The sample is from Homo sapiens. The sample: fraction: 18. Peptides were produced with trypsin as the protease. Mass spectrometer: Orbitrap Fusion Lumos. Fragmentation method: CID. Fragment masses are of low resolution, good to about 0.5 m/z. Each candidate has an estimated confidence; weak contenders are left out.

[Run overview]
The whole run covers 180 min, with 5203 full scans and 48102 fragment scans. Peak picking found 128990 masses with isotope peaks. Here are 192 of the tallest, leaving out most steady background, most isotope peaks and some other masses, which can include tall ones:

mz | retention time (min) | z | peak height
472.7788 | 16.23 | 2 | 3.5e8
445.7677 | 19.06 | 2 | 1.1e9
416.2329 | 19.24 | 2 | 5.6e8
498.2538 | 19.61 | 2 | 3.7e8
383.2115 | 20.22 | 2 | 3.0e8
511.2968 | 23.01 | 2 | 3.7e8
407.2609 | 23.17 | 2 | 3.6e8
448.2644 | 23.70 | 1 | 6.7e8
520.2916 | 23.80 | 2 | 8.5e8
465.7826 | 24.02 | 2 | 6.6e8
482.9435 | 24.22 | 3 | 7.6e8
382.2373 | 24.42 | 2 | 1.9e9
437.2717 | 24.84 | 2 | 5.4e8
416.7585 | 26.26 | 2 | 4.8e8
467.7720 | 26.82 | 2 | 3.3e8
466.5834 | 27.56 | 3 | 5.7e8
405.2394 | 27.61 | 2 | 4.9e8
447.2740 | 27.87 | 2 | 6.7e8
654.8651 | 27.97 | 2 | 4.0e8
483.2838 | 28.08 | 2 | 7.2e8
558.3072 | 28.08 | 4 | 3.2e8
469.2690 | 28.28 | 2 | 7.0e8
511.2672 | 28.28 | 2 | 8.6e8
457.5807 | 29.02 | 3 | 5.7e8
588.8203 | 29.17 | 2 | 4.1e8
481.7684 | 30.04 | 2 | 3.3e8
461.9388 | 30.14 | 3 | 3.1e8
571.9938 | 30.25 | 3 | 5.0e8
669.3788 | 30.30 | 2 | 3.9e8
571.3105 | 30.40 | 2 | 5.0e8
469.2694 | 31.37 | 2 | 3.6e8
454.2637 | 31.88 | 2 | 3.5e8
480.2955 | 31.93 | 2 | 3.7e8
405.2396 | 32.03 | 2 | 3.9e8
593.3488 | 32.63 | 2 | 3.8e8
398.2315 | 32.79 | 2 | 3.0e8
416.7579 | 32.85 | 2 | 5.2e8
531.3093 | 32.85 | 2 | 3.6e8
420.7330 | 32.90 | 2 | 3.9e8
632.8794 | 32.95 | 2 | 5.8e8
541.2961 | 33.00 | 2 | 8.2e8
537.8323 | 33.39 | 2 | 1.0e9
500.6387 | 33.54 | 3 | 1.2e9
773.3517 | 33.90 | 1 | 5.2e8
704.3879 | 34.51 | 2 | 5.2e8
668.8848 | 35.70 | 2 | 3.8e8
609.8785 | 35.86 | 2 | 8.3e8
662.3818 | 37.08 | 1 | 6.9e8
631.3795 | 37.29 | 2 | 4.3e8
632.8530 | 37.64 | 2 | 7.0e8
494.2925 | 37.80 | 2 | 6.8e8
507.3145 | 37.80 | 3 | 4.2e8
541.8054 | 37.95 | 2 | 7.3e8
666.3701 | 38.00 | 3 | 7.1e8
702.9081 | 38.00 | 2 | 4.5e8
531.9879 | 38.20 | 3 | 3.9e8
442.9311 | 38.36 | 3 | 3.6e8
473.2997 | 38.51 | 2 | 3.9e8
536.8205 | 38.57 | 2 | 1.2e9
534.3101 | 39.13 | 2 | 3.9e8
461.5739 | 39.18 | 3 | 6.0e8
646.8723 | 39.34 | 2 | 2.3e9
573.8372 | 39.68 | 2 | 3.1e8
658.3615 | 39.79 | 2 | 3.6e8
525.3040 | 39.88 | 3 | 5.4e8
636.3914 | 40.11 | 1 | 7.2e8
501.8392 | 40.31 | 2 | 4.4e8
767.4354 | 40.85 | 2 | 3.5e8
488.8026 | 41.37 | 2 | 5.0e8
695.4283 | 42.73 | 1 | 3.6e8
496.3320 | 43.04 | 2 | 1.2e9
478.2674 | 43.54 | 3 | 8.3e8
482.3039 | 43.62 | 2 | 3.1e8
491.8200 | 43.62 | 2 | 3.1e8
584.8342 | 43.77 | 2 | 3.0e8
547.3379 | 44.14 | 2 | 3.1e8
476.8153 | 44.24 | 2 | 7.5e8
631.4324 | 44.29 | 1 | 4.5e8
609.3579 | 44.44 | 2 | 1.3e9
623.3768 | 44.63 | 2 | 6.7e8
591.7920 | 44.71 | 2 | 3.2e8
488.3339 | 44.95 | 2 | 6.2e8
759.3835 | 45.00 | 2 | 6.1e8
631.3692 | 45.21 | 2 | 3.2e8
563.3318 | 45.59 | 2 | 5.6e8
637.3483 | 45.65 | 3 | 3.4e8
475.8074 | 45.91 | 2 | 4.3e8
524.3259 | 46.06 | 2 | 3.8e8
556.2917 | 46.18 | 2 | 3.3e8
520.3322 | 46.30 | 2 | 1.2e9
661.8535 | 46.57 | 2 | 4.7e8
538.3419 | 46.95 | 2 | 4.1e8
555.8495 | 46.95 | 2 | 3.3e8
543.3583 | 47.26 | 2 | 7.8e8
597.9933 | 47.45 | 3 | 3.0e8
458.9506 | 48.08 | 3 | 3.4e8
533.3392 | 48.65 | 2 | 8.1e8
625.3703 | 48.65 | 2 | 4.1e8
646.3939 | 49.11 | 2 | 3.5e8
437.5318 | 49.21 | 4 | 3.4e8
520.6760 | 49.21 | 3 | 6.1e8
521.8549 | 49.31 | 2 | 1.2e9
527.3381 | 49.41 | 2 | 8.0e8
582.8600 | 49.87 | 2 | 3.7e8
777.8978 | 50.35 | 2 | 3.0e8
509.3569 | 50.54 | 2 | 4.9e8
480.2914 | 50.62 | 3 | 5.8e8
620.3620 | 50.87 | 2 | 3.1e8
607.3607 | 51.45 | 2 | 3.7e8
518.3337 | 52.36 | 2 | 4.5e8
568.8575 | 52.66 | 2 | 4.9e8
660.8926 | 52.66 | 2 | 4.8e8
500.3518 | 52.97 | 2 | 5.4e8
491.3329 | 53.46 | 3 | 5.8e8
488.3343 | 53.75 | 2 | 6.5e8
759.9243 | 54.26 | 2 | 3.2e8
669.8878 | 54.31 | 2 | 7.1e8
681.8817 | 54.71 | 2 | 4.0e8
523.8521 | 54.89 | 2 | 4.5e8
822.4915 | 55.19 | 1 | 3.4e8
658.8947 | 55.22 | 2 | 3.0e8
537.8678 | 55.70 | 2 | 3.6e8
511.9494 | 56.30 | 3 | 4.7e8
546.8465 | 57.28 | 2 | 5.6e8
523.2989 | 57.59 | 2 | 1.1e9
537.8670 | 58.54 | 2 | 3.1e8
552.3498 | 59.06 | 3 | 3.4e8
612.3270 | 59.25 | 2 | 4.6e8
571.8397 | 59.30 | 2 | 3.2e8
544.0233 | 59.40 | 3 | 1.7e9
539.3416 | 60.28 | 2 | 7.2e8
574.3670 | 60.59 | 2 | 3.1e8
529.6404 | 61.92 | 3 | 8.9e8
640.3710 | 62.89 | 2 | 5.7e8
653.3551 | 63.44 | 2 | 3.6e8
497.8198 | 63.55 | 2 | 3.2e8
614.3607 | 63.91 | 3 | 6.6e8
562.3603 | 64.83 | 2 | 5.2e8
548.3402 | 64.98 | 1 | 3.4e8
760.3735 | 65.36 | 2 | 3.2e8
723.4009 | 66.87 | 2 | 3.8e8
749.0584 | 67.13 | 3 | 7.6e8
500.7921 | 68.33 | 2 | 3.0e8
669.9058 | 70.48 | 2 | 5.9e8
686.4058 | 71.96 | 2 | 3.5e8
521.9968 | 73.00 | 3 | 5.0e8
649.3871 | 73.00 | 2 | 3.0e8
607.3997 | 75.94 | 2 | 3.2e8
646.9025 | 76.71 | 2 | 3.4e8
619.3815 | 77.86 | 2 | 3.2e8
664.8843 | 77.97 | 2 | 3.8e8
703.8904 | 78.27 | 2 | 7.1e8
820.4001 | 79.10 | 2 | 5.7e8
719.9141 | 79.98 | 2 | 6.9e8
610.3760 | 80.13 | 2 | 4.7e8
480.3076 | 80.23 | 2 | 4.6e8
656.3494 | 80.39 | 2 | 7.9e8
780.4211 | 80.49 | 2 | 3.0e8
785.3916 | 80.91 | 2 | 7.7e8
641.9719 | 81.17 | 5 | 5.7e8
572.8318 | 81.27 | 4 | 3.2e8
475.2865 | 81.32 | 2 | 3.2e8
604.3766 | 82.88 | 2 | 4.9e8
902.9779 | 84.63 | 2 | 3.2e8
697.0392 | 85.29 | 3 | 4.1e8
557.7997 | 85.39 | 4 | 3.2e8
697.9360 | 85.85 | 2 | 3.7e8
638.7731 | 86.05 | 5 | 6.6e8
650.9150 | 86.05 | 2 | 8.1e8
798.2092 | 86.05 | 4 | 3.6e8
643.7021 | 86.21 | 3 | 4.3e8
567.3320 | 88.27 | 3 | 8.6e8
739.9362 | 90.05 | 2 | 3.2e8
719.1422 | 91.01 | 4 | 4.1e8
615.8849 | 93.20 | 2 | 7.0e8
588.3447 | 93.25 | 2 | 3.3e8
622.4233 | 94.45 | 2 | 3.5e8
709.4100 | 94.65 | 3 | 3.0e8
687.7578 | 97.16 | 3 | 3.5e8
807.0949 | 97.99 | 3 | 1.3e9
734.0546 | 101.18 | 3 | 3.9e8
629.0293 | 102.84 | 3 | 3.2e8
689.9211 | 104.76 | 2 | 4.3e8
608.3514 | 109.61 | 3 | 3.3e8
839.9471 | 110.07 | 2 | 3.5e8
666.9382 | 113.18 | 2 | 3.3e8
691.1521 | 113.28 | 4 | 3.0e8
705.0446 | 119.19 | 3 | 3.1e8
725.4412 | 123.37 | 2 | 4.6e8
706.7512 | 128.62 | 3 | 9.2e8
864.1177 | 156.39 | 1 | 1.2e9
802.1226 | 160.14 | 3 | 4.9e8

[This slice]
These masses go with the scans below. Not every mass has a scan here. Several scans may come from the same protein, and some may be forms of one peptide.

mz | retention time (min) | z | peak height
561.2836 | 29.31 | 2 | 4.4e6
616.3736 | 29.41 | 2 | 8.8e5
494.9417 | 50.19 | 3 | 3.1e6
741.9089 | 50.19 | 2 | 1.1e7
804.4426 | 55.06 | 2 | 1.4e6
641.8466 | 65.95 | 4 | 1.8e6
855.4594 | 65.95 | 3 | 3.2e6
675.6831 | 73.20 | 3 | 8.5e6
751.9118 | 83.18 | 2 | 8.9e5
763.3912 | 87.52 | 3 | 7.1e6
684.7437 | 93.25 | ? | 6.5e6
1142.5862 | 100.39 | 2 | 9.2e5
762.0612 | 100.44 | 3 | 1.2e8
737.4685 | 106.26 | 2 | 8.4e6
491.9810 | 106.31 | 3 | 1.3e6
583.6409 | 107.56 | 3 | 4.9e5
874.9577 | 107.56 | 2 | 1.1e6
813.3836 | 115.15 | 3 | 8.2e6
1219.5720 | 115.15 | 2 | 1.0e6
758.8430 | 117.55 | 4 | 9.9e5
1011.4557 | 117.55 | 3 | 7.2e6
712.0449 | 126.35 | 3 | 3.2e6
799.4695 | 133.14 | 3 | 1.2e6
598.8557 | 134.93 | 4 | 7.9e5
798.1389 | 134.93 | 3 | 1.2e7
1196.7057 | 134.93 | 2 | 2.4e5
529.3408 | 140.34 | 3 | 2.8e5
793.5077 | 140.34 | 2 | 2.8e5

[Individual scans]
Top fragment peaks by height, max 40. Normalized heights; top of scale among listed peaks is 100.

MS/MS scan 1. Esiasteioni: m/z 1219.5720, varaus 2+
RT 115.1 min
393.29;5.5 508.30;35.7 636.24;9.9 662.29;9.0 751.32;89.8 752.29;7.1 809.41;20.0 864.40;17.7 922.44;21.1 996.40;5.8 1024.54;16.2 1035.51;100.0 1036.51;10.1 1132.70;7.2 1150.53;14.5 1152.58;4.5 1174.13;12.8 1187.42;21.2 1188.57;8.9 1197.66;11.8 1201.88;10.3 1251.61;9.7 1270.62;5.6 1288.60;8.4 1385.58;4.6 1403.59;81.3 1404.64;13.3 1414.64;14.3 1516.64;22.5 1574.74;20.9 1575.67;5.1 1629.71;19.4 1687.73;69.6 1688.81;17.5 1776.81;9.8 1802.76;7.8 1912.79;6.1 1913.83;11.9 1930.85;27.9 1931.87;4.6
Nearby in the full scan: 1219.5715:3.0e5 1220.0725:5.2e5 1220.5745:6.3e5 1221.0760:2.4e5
Top hit: [TMT6plex]-YDQDLC[Carbamidomethyl]YTDILFTEQER
Reliability: high, 99%
Other contenders: n/a
Protein: 116 kDa U5 small nuclear ribonucleoprotein component (EFTUD2, Q15029)
Identified fragments:
- 393.29: b1
- 508.30: b2
- 636.24: b3
- 662.29: y5
- 751.32: b4
- 752.29: b4 M+1
- 809.41: y6
- 864.40: b5
- 922.44: y7
- 996.40: a6
- 1024.54: b6
- 1035.51: y8
- 1036.51: y8 M+1
- 1150.53: y9
- 1187.42: b7
- 1188.57: b7 M+1
- 1251.61: y10
- 1270.62: b8-H2O
- 1288.60: b8
- 1385.58: b9-H2O
- 1403.59: b9
- 1404.64: b9 M+1
- 1414.64: y11
- 1516.64: b10
- 1574.74: y12
- 1575.67: y12 M+1
- 1629.71: b11
- 1687.73: y13
- 1688.81: y13 M+1
- 1776.81: b12
- 1802.76: y14
- 1912.79: y15-H2O
- 1913.83: y15-NH3
- 1930.85: y15
- 1931.87: y15 M+1

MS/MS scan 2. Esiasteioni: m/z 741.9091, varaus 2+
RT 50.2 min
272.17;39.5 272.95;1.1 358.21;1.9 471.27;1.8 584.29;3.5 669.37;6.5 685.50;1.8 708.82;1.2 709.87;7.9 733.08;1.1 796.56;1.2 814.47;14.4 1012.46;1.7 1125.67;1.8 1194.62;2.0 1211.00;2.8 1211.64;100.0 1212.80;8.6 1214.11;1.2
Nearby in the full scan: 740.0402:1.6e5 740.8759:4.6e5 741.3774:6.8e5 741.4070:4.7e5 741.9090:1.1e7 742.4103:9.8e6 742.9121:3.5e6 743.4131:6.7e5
Top hit: [TMT6plex]-QILTEPNADPR
Reliability: high, 99%
Other contenders: n/a
Protein: Importin-7 (IPO7, O95373)
Identified fragments:
- 272.17: y2
- 358.21: b1
- 471.27: b2
- 584.29: b3
- 669.37: y6
- 685.50: b4
- 796.56: b5-H2O
- 814.47: b5
- 1194.62: b9-NH3
- 1211.64: b9
- 1212.80: b9 M+1

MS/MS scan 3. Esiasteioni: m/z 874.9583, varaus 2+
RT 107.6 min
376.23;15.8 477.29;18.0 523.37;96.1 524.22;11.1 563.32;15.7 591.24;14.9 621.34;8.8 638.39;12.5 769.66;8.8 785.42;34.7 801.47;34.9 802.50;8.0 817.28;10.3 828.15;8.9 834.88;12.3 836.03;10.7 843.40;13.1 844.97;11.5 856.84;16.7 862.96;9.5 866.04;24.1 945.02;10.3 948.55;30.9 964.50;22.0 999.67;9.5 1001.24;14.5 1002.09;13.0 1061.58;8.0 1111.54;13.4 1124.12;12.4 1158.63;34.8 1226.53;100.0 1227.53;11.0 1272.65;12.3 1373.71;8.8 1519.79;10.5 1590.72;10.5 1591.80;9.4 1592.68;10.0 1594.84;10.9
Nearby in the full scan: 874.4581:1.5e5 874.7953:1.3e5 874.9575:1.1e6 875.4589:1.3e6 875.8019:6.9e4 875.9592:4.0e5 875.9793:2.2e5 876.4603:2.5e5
Top hit: [TMT6plex]-SC[Carbamidomethyl]NPLYFDFK[TMT6plex]
Reliability: high, 99%
Other contenders: n/a
Protein: G patch domain-containing protein 8 (GPATCH8, Q9UKJ3)
Identified fragments:
- 376.23: y1
- 477.29: b2
- 523.37: y2
- 524.22: y2 M+1
- 563.32: a3
- 591.24: b3
- 621.34: y3-NH3
- 638.39: y3
- 785.42: y4
- 801.47: b5
- 802.50: b5 M+1
- 866.04: parent-H2O++
- 948.55: y5
- 964.50: b6
- 1061.58: y6
- 1111.54: b7
- 1158.63: y7
- 1226.53: b8
- 1227.53: b8 M+1
- 1272.65: y8
- 1373.71: b9

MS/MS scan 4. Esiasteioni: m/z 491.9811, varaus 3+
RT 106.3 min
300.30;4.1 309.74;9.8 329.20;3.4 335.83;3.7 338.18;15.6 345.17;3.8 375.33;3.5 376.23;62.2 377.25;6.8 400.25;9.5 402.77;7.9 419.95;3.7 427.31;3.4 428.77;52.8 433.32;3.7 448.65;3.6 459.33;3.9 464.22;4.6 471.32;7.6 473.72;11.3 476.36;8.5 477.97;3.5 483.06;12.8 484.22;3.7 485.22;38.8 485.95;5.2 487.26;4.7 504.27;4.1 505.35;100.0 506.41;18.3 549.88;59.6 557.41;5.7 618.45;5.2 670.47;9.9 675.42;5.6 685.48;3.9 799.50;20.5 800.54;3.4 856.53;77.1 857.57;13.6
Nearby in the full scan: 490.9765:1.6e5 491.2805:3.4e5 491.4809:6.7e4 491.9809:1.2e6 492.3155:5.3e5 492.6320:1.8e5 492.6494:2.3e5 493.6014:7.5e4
Top hit: [TMT6plex]-TLILEGLEK[TMT6plex]
Reliability: high, 99%
Other contenders: n/a
Protein: von Willebrand factor A domain-containing protein 8 (VWA8, A3KMH1)
Identified fragments:
- 309.74: y3++
- 335.83: b4++
- 338.18: y4++
- 376.23: y1
- 377.25: y1 M+1
- 400.25: b5++
- 402.77: y5++
- 428.77: b6++
- 459.33: y6++
- 476.36: b7-H2O++
- 485.22: b7++
- 487.26: y2-H2O
- 505.35: y2
- 506.41: y2 M+1
- 549.88: b8++
- 557.41: b3
- 618.45: y3
- 670.47: b4
- 675.42: y4
- 799.50: b5
- 800.54: b5 M+1
- 856.53: b6
- 857.57: b6 M+1

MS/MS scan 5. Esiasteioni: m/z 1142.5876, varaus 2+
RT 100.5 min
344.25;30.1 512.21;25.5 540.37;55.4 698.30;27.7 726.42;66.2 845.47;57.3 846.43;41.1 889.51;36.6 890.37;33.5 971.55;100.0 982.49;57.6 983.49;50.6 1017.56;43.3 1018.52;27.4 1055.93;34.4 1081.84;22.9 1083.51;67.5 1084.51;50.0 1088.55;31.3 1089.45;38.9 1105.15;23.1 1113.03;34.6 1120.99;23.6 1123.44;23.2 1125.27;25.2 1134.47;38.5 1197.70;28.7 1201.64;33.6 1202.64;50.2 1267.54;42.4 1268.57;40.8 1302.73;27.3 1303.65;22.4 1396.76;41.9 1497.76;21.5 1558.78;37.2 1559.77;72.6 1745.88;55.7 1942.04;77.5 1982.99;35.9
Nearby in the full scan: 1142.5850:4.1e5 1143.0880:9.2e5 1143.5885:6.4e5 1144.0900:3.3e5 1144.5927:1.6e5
Top hit: [TMT6plex]-NPVWYQALTHGLNEEQR
Reliability: high, 99%
Other contenders: n/a
Protein: Importin-7 (IPO7, O95373)
Identified fragments:
- 344.25: b1
- 512.21: a3
- 540.37: b3
- 698.30: y12++ or a4
- 726.42: b4
- 845.47: y7
- 889.51: b5
- 982.49: y8
- 1017.56: b6
- 1018.52: b6 M+1
- 1083.51: y9
- 1084.51: y9 M+1
- 1088.55: b7
- 1201.64: b8
- 1267.54: y11
- 1268.57: y11 M+1
- 1302.73: b9
- 1303.65: b9 M+1
- 1558.78: y13

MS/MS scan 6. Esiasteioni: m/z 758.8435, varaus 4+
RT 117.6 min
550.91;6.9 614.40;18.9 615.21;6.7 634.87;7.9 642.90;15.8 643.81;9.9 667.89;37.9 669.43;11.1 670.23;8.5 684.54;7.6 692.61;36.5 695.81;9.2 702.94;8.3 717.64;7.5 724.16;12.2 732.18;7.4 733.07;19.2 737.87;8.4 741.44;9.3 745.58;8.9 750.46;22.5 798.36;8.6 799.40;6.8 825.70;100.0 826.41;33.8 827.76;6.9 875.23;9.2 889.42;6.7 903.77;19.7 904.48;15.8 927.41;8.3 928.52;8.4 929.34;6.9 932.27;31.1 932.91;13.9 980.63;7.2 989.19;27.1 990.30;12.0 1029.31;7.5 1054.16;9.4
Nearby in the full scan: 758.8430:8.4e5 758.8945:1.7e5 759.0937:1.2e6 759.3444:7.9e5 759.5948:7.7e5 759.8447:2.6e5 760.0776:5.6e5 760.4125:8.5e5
Top hit: [TMT6plex]-FYEEEENGGVWEGFGDFSPTDVHR
Reliability: fairly high, 90%
Other contenders: n/a
Protein: Nuclear factor NF-kappa-B p105 subunit (NFKB1, P19838)
Identified fragments:
- 550.91: y14+++
- 667.89: y12++
- 669.43: b3
- 702.94: y19+++
- 724.16: y6
- 732.18: y13++
- 798.36: b4
- 825.70: y14++
- 875.23: y15++
- 903.77: y16++
- 927.41: b5
- 932.27: y17++
- 989.19: y18++

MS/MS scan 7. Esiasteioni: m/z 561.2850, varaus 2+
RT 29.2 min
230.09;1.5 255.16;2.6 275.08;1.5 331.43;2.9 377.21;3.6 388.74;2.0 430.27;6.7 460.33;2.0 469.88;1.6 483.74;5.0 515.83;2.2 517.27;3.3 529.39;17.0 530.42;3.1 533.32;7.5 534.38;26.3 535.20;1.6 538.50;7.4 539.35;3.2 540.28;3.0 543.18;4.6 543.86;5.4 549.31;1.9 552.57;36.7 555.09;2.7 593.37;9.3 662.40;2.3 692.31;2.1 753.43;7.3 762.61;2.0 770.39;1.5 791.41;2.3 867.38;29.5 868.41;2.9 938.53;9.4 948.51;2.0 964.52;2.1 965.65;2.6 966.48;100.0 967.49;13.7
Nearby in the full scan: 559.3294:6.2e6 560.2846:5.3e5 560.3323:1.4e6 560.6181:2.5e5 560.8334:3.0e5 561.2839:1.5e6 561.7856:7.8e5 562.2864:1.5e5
Top hit: [TMT6plex]-TVYC[Carbamidomethyl]NVH
Reliability: high, 99%
Other contenders: n/a
Protein: Transcription intermediary factor 1-beta (TRIM28, Q13263)
Identified fragments:
- 255.16: y2
- 430.27: b2
- 529.39: y4
- 530.42: y4 M+1
- 552.57: parent-H2O++
- 593.37: b3
- 692.31: y5
- 753.43: b4
- 791.41: y6
- 867.38: b5
- 868.41: b5 M+1
- 938.53: a6
- 948.51: b6-H2O
- 966.48: b6
- 967.49: b6 M+1

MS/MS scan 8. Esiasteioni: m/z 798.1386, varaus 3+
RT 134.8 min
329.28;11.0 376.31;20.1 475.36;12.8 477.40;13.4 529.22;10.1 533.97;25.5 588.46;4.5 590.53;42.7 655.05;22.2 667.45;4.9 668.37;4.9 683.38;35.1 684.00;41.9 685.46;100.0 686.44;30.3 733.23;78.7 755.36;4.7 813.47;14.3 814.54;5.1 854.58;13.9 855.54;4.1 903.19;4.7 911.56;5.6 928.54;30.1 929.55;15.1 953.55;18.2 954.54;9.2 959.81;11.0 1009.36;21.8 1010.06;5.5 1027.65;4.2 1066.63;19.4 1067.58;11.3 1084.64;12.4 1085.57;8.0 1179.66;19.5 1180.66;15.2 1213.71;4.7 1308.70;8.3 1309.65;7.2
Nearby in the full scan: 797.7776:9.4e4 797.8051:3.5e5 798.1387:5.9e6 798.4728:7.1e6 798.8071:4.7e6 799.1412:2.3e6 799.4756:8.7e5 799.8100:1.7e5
Top hit: [TMT6plex]-VPAGNWVLIEGVDQPIVK[TMT6plex]
Reliability: high, 99%
Other contenders: n/a
Protein: 116 kDa U5 small nuclear ribonucleoprotein component (EFTUD2, Q15029)
Identified fragments:
- 329.28: b1
- 376.31: y1
- 475.36: y2
- 477.40: b7++
- 533.97: b8++ or y8-H2O++
- 588.46: y3
- 590.53: b9++
- 655.05: b10++ or y10-H2O++
- 667.45: y4-H2O
- 683.38: b11++
- 685.46: y4
- 686.44: y4 M+1
- 733.23: b12++
- 813.47: y5
- 814.54: y5 M+1
- 854.58: b14++ or b6
- 903.19: b15++
- 928.54: y6
- 929.55: y6 M+1
- 953.55: b7
- 954.54: b7 M+1
- 959.81: b16++
- 1009.36: b17++
- 1027.65: y7
- 1066.63: b8
- 1084.64: y8
- 1085.57: y8 M+1
- 1179.66: b9
- 1180.66: b9 M+1
- 1213.71: y9
- 1308.70: b10
- 1309.65: b10 M+1

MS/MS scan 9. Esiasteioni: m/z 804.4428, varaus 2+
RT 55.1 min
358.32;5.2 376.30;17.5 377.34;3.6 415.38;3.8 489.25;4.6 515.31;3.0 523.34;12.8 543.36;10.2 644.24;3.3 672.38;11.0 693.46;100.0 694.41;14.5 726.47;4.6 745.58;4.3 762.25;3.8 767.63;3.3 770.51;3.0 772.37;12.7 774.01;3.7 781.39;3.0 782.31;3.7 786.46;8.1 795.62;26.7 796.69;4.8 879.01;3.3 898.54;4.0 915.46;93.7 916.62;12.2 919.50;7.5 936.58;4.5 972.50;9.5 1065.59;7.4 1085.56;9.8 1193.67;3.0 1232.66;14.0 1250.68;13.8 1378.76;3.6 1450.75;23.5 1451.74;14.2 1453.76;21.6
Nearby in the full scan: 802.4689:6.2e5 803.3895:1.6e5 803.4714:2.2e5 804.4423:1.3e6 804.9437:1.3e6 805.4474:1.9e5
Top hit: [TMT6plex]-QGQEQDGIFK[TMT6plex]
Reliability: high, 99%
Other contenders: n/a
Protein: NBAS subunit of NRZ tethering complex (NBAS, A2RRP1)
Identified fragments:
- 376.30: y1
- 377.34: y1 M+1
- 415.38: b2
- 515.31: a3
- 523.34: y2
- 543.36: b3
- 644.24: a4
- 672.38: b4
- 693.46: y4
- 694.41: y4 M+1
- 772.37: a5
- 782.31: b5-H2O
- 795.62: parent-H2O++
- 898.54: b6-NH3
- 915.46: b6
- 916.62: b6 M+1
- 919.50: y6-NH3
- 936.58: y6
- 972.50: b7
- 1065.59: y7
- 1085.56: b8
- 1193.67: y8
- 1232.66: b9
- 1250.68: y9

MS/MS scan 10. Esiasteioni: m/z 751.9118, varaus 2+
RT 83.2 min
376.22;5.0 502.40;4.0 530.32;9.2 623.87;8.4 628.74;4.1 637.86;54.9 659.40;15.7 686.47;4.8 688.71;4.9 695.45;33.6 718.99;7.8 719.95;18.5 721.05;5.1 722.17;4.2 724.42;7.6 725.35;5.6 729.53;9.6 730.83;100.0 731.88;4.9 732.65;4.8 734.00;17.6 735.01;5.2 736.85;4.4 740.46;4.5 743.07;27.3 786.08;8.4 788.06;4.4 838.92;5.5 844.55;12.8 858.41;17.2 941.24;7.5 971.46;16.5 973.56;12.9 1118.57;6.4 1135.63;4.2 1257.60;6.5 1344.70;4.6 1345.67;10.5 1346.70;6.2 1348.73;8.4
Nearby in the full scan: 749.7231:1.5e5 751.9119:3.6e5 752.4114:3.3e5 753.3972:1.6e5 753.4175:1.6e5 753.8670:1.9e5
Top hit: [TMT6plex]-GNEEAQIFRPL
Reliability: high, 99%
Other contenders: n/a
Protein: 116 kDa U5 small nuclear ribonucleoprotein component (EFTUD2, Q15029)
Identified fragments:
- 502.40: a3
- 530.32: b3
- 637.86: b9++
- 659.40: b4
- 686.47: b10++
- 743.07: parent-H2O++
- 844.55: y7
- 858.41: b6
- 971.46: b7
- 973.56: y8
- 1118.57: b8
- 1257.60: b9-NH3

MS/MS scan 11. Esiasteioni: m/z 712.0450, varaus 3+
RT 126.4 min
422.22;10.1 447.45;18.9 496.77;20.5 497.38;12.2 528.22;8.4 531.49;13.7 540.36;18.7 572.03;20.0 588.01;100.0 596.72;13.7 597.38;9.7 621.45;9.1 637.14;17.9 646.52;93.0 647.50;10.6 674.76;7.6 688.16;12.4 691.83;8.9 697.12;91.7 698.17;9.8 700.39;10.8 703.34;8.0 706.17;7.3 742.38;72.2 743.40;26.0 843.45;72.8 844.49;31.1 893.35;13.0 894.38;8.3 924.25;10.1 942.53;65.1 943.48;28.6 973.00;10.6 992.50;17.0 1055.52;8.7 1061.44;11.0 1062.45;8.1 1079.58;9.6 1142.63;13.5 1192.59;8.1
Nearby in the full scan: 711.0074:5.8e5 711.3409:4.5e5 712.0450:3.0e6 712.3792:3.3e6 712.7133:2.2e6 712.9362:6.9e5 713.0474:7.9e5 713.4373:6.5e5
Top hit: unidentified

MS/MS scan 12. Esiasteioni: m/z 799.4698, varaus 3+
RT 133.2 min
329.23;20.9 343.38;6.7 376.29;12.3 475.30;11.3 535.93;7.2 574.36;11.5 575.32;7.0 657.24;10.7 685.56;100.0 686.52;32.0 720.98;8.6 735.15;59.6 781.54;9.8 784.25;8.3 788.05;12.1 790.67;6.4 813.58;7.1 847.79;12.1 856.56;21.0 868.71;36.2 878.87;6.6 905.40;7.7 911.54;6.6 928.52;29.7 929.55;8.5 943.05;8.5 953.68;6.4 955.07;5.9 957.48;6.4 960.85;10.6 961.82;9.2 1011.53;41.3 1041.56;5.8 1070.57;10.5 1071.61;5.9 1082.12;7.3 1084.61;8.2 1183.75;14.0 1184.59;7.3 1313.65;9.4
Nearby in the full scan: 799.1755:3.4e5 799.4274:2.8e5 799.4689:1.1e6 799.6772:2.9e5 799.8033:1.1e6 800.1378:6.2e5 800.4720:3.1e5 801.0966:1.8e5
Relative to scan 8, this peptide measures about 3.99 Da heavier. Recurring here: that scan's b1, y1, y2, y5, y6 and y8. Moved by the same mass, divided by the ion's charge: that scan's b7 to 957.48, b8 to 1070.57, b9 to 1183.75, b12++ to 735.15, b17++ to 1011.53.
Top hit: [TMT6plex]-VPAGNW[Trp->Kynurenin]VLIEGVDQPIVK[TMT6plex]
Reliability: medium, 80%
Other contenders: n/a
Protein: 116 kDa U5 small nuclear ribonucleoprotein component (EFTUD2, Q15029), if the peptide is right
Identified fragments:
- 329.23: b1
- 343.38: y4++
- 376.29: y1
- 475.30: y2
- 535.93: b8++
- 657.24: b10++
- 685.56: y4 or b11++
- 735.15: b12++
- 813.58: y5
- 856.56: b14++
- 911.54: y6-NH3
- 928.52: y6
- 957.48: b7
- 1011.53: b17++
- 1070.57: b8
- 1071.61: b8 M+1
- 1084.61: y8
- 1183.75: b9
- 1184.59: b9 M+1

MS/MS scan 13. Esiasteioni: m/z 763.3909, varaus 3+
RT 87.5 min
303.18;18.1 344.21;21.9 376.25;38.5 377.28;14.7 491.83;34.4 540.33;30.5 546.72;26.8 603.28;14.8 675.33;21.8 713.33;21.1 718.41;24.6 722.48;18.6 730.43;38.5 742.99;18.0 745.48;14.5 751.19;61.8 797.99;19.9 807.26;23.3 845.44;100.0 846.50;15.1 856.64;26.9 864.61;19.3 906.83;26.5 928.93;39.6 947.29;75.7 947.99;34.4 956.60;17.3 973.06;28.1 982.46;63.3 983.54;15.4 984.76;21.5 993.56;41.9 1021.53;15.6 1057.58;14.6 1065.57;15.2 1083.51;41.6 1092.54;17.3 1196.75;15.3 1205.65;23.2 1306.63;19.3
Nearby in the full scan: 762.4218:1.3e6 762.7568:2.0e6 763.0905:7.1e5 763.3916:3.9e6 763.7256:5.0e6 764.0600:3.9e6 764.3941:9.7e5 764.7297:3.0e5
Compared with scan 5, this peptide measures about 3.99 Da heavier. The peaks in common include that scan's b1, b3, y7, y8 and y9. Shifted by that mass: that scan's b4 to 730.43, b6 to 1021.53, b7 to 1092.54, b8 to 1205.65, b9 to 1306.63.
Top hit: [TMT6plex]-NPVW[Trp->Kynurenin]YQALTHGLNEEQR
Reliability: fairly high, 90%
Other contenders: n/a
Protein: Importin-7 (IPO7, O95373)
Identified fragments:
- 303.18: y2
- 344.21: b1
- 491.83: y8++
- 540.33: b3
- 603.28: b8++
- 675.33: y5
- 713.33: b4-NH3 or b10-H2O++
- 722.48: b10++
- 730.43: b4
- 751.19: b11++
- 807.26: b12++
- 845.44: y7
- 846.50: y7 M+1
- 864.61: b13++
- 928.93: b14++
- 973.06: y16++
- 982.46: y8
- 983.54: y8 M+1
- 993.56: b15++
- 1021.53: b6
- 1057.58: b16++
- 1083.51: y9
- 1092.54: b7
- 1205.65: b8
- 1306.63: b9

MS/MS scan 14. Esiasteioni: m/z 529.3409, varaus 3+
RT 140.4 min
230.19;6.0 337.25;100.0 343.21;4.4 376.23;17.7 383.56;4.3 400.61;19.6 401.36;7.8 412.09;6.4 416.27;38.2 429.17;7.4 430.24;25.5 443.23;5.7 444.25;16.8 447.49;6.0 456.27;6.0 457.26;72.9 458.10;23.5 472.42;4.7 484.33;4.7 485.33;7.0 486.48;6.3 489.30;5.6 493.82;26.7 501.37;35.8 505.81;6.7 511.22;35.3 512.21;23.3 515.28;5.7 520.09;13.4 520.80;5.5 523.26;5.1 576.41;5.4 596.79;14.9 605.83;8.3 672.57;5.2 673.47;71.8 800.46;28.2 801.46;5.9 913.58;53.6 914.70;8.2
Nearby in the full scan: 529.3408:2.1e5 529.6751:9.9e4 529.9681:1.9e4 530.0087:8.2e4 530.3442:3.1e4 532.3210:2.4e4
Top hit: [TMT6plex]-LSIWAIPSLK[TMT6plex]
Reliability: high, 99%
Other contenders: n/a
Protein: NBAS subunit of NRZ tethering complex (NBAS, A2RRP1)
Identified fragments:
- 337.25: y4++
- 343.21: b1
- 376.23: y1
- 400.61: b5++
- 429.17: y6++
- 430.24: b2
- 457.26: b6++
- 489.30: y2
- 505.81: b7++
- 515.28: a3
- 576.41: y3
- 596.79: b9-H2O++
- 605.83: b9++
- 673.47: y4
- 800.46: b5
- 801.46: b5 M+1
- 913.58: b6
- 914.70: b6 M+1

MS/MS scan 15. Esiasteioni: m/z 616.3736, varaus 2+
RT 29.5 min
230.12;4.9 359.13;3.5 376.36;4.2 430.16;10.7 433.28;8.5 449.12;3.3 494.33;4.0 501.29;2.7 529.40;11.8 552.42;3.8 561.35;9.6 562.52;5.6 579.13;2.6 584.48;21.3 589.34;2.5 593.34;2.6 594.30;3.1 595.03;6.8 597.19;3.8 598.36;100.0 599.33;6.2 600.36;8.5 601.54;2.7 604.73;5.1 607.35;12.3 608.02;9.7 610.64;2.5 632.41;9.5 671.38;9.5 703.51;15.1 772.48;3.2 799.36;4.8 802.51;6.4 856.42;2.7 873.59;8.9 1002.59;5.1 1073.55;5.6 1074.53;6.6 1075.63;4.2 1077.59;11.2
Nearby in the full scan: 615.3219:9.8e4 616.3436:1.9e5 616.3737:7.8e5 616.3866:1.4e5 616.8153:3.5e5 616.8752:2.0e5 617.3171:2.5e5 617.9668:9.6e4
Top hit: [TMT6plex]-EAVAAQGK[TMT6plex]
Reliability: high, 99%
Other contenders: n/a
Protein: Phosphoglycerate mutase 1 (PGAM1, P18669) (or a close relative)
Identified fragments:
- 359.13: b1
- 376.36: y1
- 430.16: b2
- 433.28: y2
- 501.29: a3
- 529.40: b3
- 561.35: y3
- 600.36: b4
- 601.54: b4 M+1
- 607.35: parent-H2O++
- 632.41: y4
- 671.38: b5
- 703.51: y5
- 799.36: b6
- 802.51: y6
- 873.59: y7

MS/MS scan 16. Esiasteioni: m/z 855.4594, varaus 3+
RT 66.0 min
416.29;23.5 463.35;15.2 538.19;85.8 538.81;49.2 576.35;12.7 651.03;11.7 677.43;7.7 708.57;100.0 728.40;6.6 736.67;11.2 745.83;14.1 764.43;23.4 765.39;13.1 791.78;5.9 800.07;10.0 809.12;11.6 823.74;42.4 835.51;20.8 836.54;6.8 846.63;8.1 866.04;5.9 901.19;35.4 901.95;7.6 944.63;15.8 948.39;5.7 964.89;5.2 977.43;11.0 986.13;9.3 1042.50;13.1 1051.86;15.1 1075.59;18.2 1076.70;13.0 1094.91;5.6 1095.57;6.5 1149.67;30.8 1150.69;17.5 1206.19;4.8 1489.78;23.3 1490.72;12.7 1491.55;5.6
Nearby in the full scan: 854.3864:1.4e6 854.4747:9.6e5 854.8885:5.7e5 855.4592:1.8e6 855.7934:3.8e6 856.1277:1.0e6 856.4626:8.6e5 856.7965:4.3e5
Top hit: [TMT6plex]-K[TMT6plex]EDEDPQDGGSLASTLSK[TMT6plex]
Reliability: high, 99%
Other contenders: n/a
Protein: G patch domain-containing protein 8 (GPATCH8, Q9UKJ3)
Identified fragments:
- 416.29: b3++
- 463.35: y2
- 538.19: b5++
- 576.35: y3
- 651.03: b7++
- 677.43: y4
- 708.57: b8++
- 736.67: b9++ or y13-H2O++
- 745.83: y13++
- 764.43: y5
- 800.07: b11-H2O++
- 809.12: b11++
- 835.51: y6
- 836.54: y6 M+1
- 901.19: b13++
- 944.63: b14++
- 986.13: b15-H2O++
- 1042.50: b16-H2O++
- 1051.86: b16++
- 1075.59: b5
- 1076.70: b5 M+1
- 1094.91: b17++
- 1149.67: y10
- 1150.69: y10 M+1
- 1489.78: y13
- 1490.72: y13 M+1

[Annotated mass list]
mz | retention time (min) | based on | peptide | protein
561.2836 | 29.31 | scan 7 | [TMT6plex]-TVYC[Carbamidomethyl]NVH | TRIM28
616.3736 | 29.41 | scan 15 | [TMT6plex]-EAVAAQGK[TMT6plex] | PGAM1 (or a close relative)
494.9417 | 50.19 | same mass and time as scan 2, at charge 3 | [TMT6plex]-QILTEPNADPR | IPO7
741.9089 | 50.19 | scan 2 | [TMT6plex]-QILTEPNADPR | IPO7
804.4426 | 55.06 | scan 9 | [TMT6plex]-QGQEQDGIFK[TMT6plex] | NBAS
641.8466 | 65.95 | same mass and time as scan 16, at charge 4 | [TMT6plex]-K[TMT6plex]EDEDPQDGGSLASTLSK[TMT6plex] | GPATCH8
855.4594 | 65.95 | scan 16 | [TMT6plex]-K[TMT6plex]EDEDPQDGGSLASTLSK[TMT6plex] | GPATCH8
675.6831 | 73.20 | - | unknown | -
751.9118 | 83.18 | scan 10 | [TMT6plex]-GNEEAQIFRPL | EFTUD2
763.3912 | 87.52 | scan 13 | [TMT6plex]-NPVW[Trp->Kynurenin]YQALTHGLNEEQR | IPO7
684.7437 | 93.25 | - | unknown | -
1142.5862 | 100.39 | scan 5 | [TMT6plex]-NPVWYQALTHGLNEEQR | IPO7
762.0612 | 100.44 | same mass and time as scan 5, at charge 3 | [TMT6plex]-NPVWYQALTHGLNEEQR | IPO7
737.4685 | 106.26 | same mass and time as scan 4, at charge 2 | [TMT6plex]-TLILEGLEK[TMT6plex] | VWA8
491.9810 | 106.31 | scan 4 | [TMT6plex]-TLILEGLEK[TMT6plex] | VWA8
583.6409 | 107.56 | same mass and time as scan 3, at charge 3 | [TMT6plex]-SC[Carbamidomethyl]NPLYFDFK[TMT6plex] | GPATCH8
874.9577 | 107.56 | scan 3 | [TMT6plex]-SC[Carbamidomethyl]NPLYFDFK[TMT6plex] | GPATCH8
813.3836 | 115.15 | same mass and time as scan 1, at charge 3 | [TMT6plex]-YDQDLC[Carbamidomethyl]YTDILFTEQER | EFTUD2
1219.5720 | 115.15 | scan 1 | [TMT6plex]-YDQDLC[Carbamidomethyl]YTDILFTEQER | EFTUD2
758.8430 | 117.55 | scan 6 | [TMT6plex]-FYEEEENGGVWEGFGDFSPTDVHR | NFKB1
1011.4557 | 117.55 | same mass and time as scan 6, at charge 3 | [TMT6plex]-FYEEEENGGVWEGFGDFSPTDVHR | NFKB1
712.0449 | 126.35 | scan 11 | unknown | -
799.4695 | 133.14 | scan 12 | [TMT6plex]-VPAGNW[Trp->Kynurenin]VLIEGVDQPIVK[TMT6plex] (uncertain) | EFTUD2, if the peptide is right
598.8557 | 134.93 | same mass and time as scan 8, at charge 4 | [TMT6plex]-VPAGNWVLIEGVDQPIVK[TMT6plex] | EFTUD2
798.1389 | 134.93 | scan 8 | [TMT6plex]-VPAGNWVLIEGVDQPIVK[TMT6plex] | EFTUD2
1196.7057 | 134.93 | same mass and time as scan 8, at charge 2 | [TMT6plex]-VPAGNWVLIEGVDQPIVK[TMT6plex] | EFTUD2
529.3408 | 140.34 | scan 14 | [TMT6plex]-LSIWAIPSLK[TMT6plex] | NBAS
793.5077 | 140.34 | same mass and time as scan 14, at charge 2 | [TMT6plex]-LSIWAIPSLK[TMT6plex] | NBAS

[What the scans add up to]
- Scans 1, 8 and 10: 3 peptides of 116 kDa U5 small nuclear ribonucleoprotein component (EFTUD2, Q15029). These scans cover residues 161-177, 544-561 and 570-580 of its 972 residues. Scan 12 may belong here too.
- Scans 2, 5 and 13: 2 peptides of Importin-7 (IPO7, O95373). These scans cover residues 417-427 and 973-989 of its 1038 residues.
- Scans 3 and 16: 2 peptides of G patch domain-containing protein 8 (GPATCH8, Q9UKJ3). These scans cover residues 359-376 and 568-577 of its 1502 residues.
- Scans 9 and 14: 2 peptides of NBAS subunit of NRZ tethering complex (NBAS, A2RRP1). These scans cover residues 314-323 and 342-351 of its 2371 residues.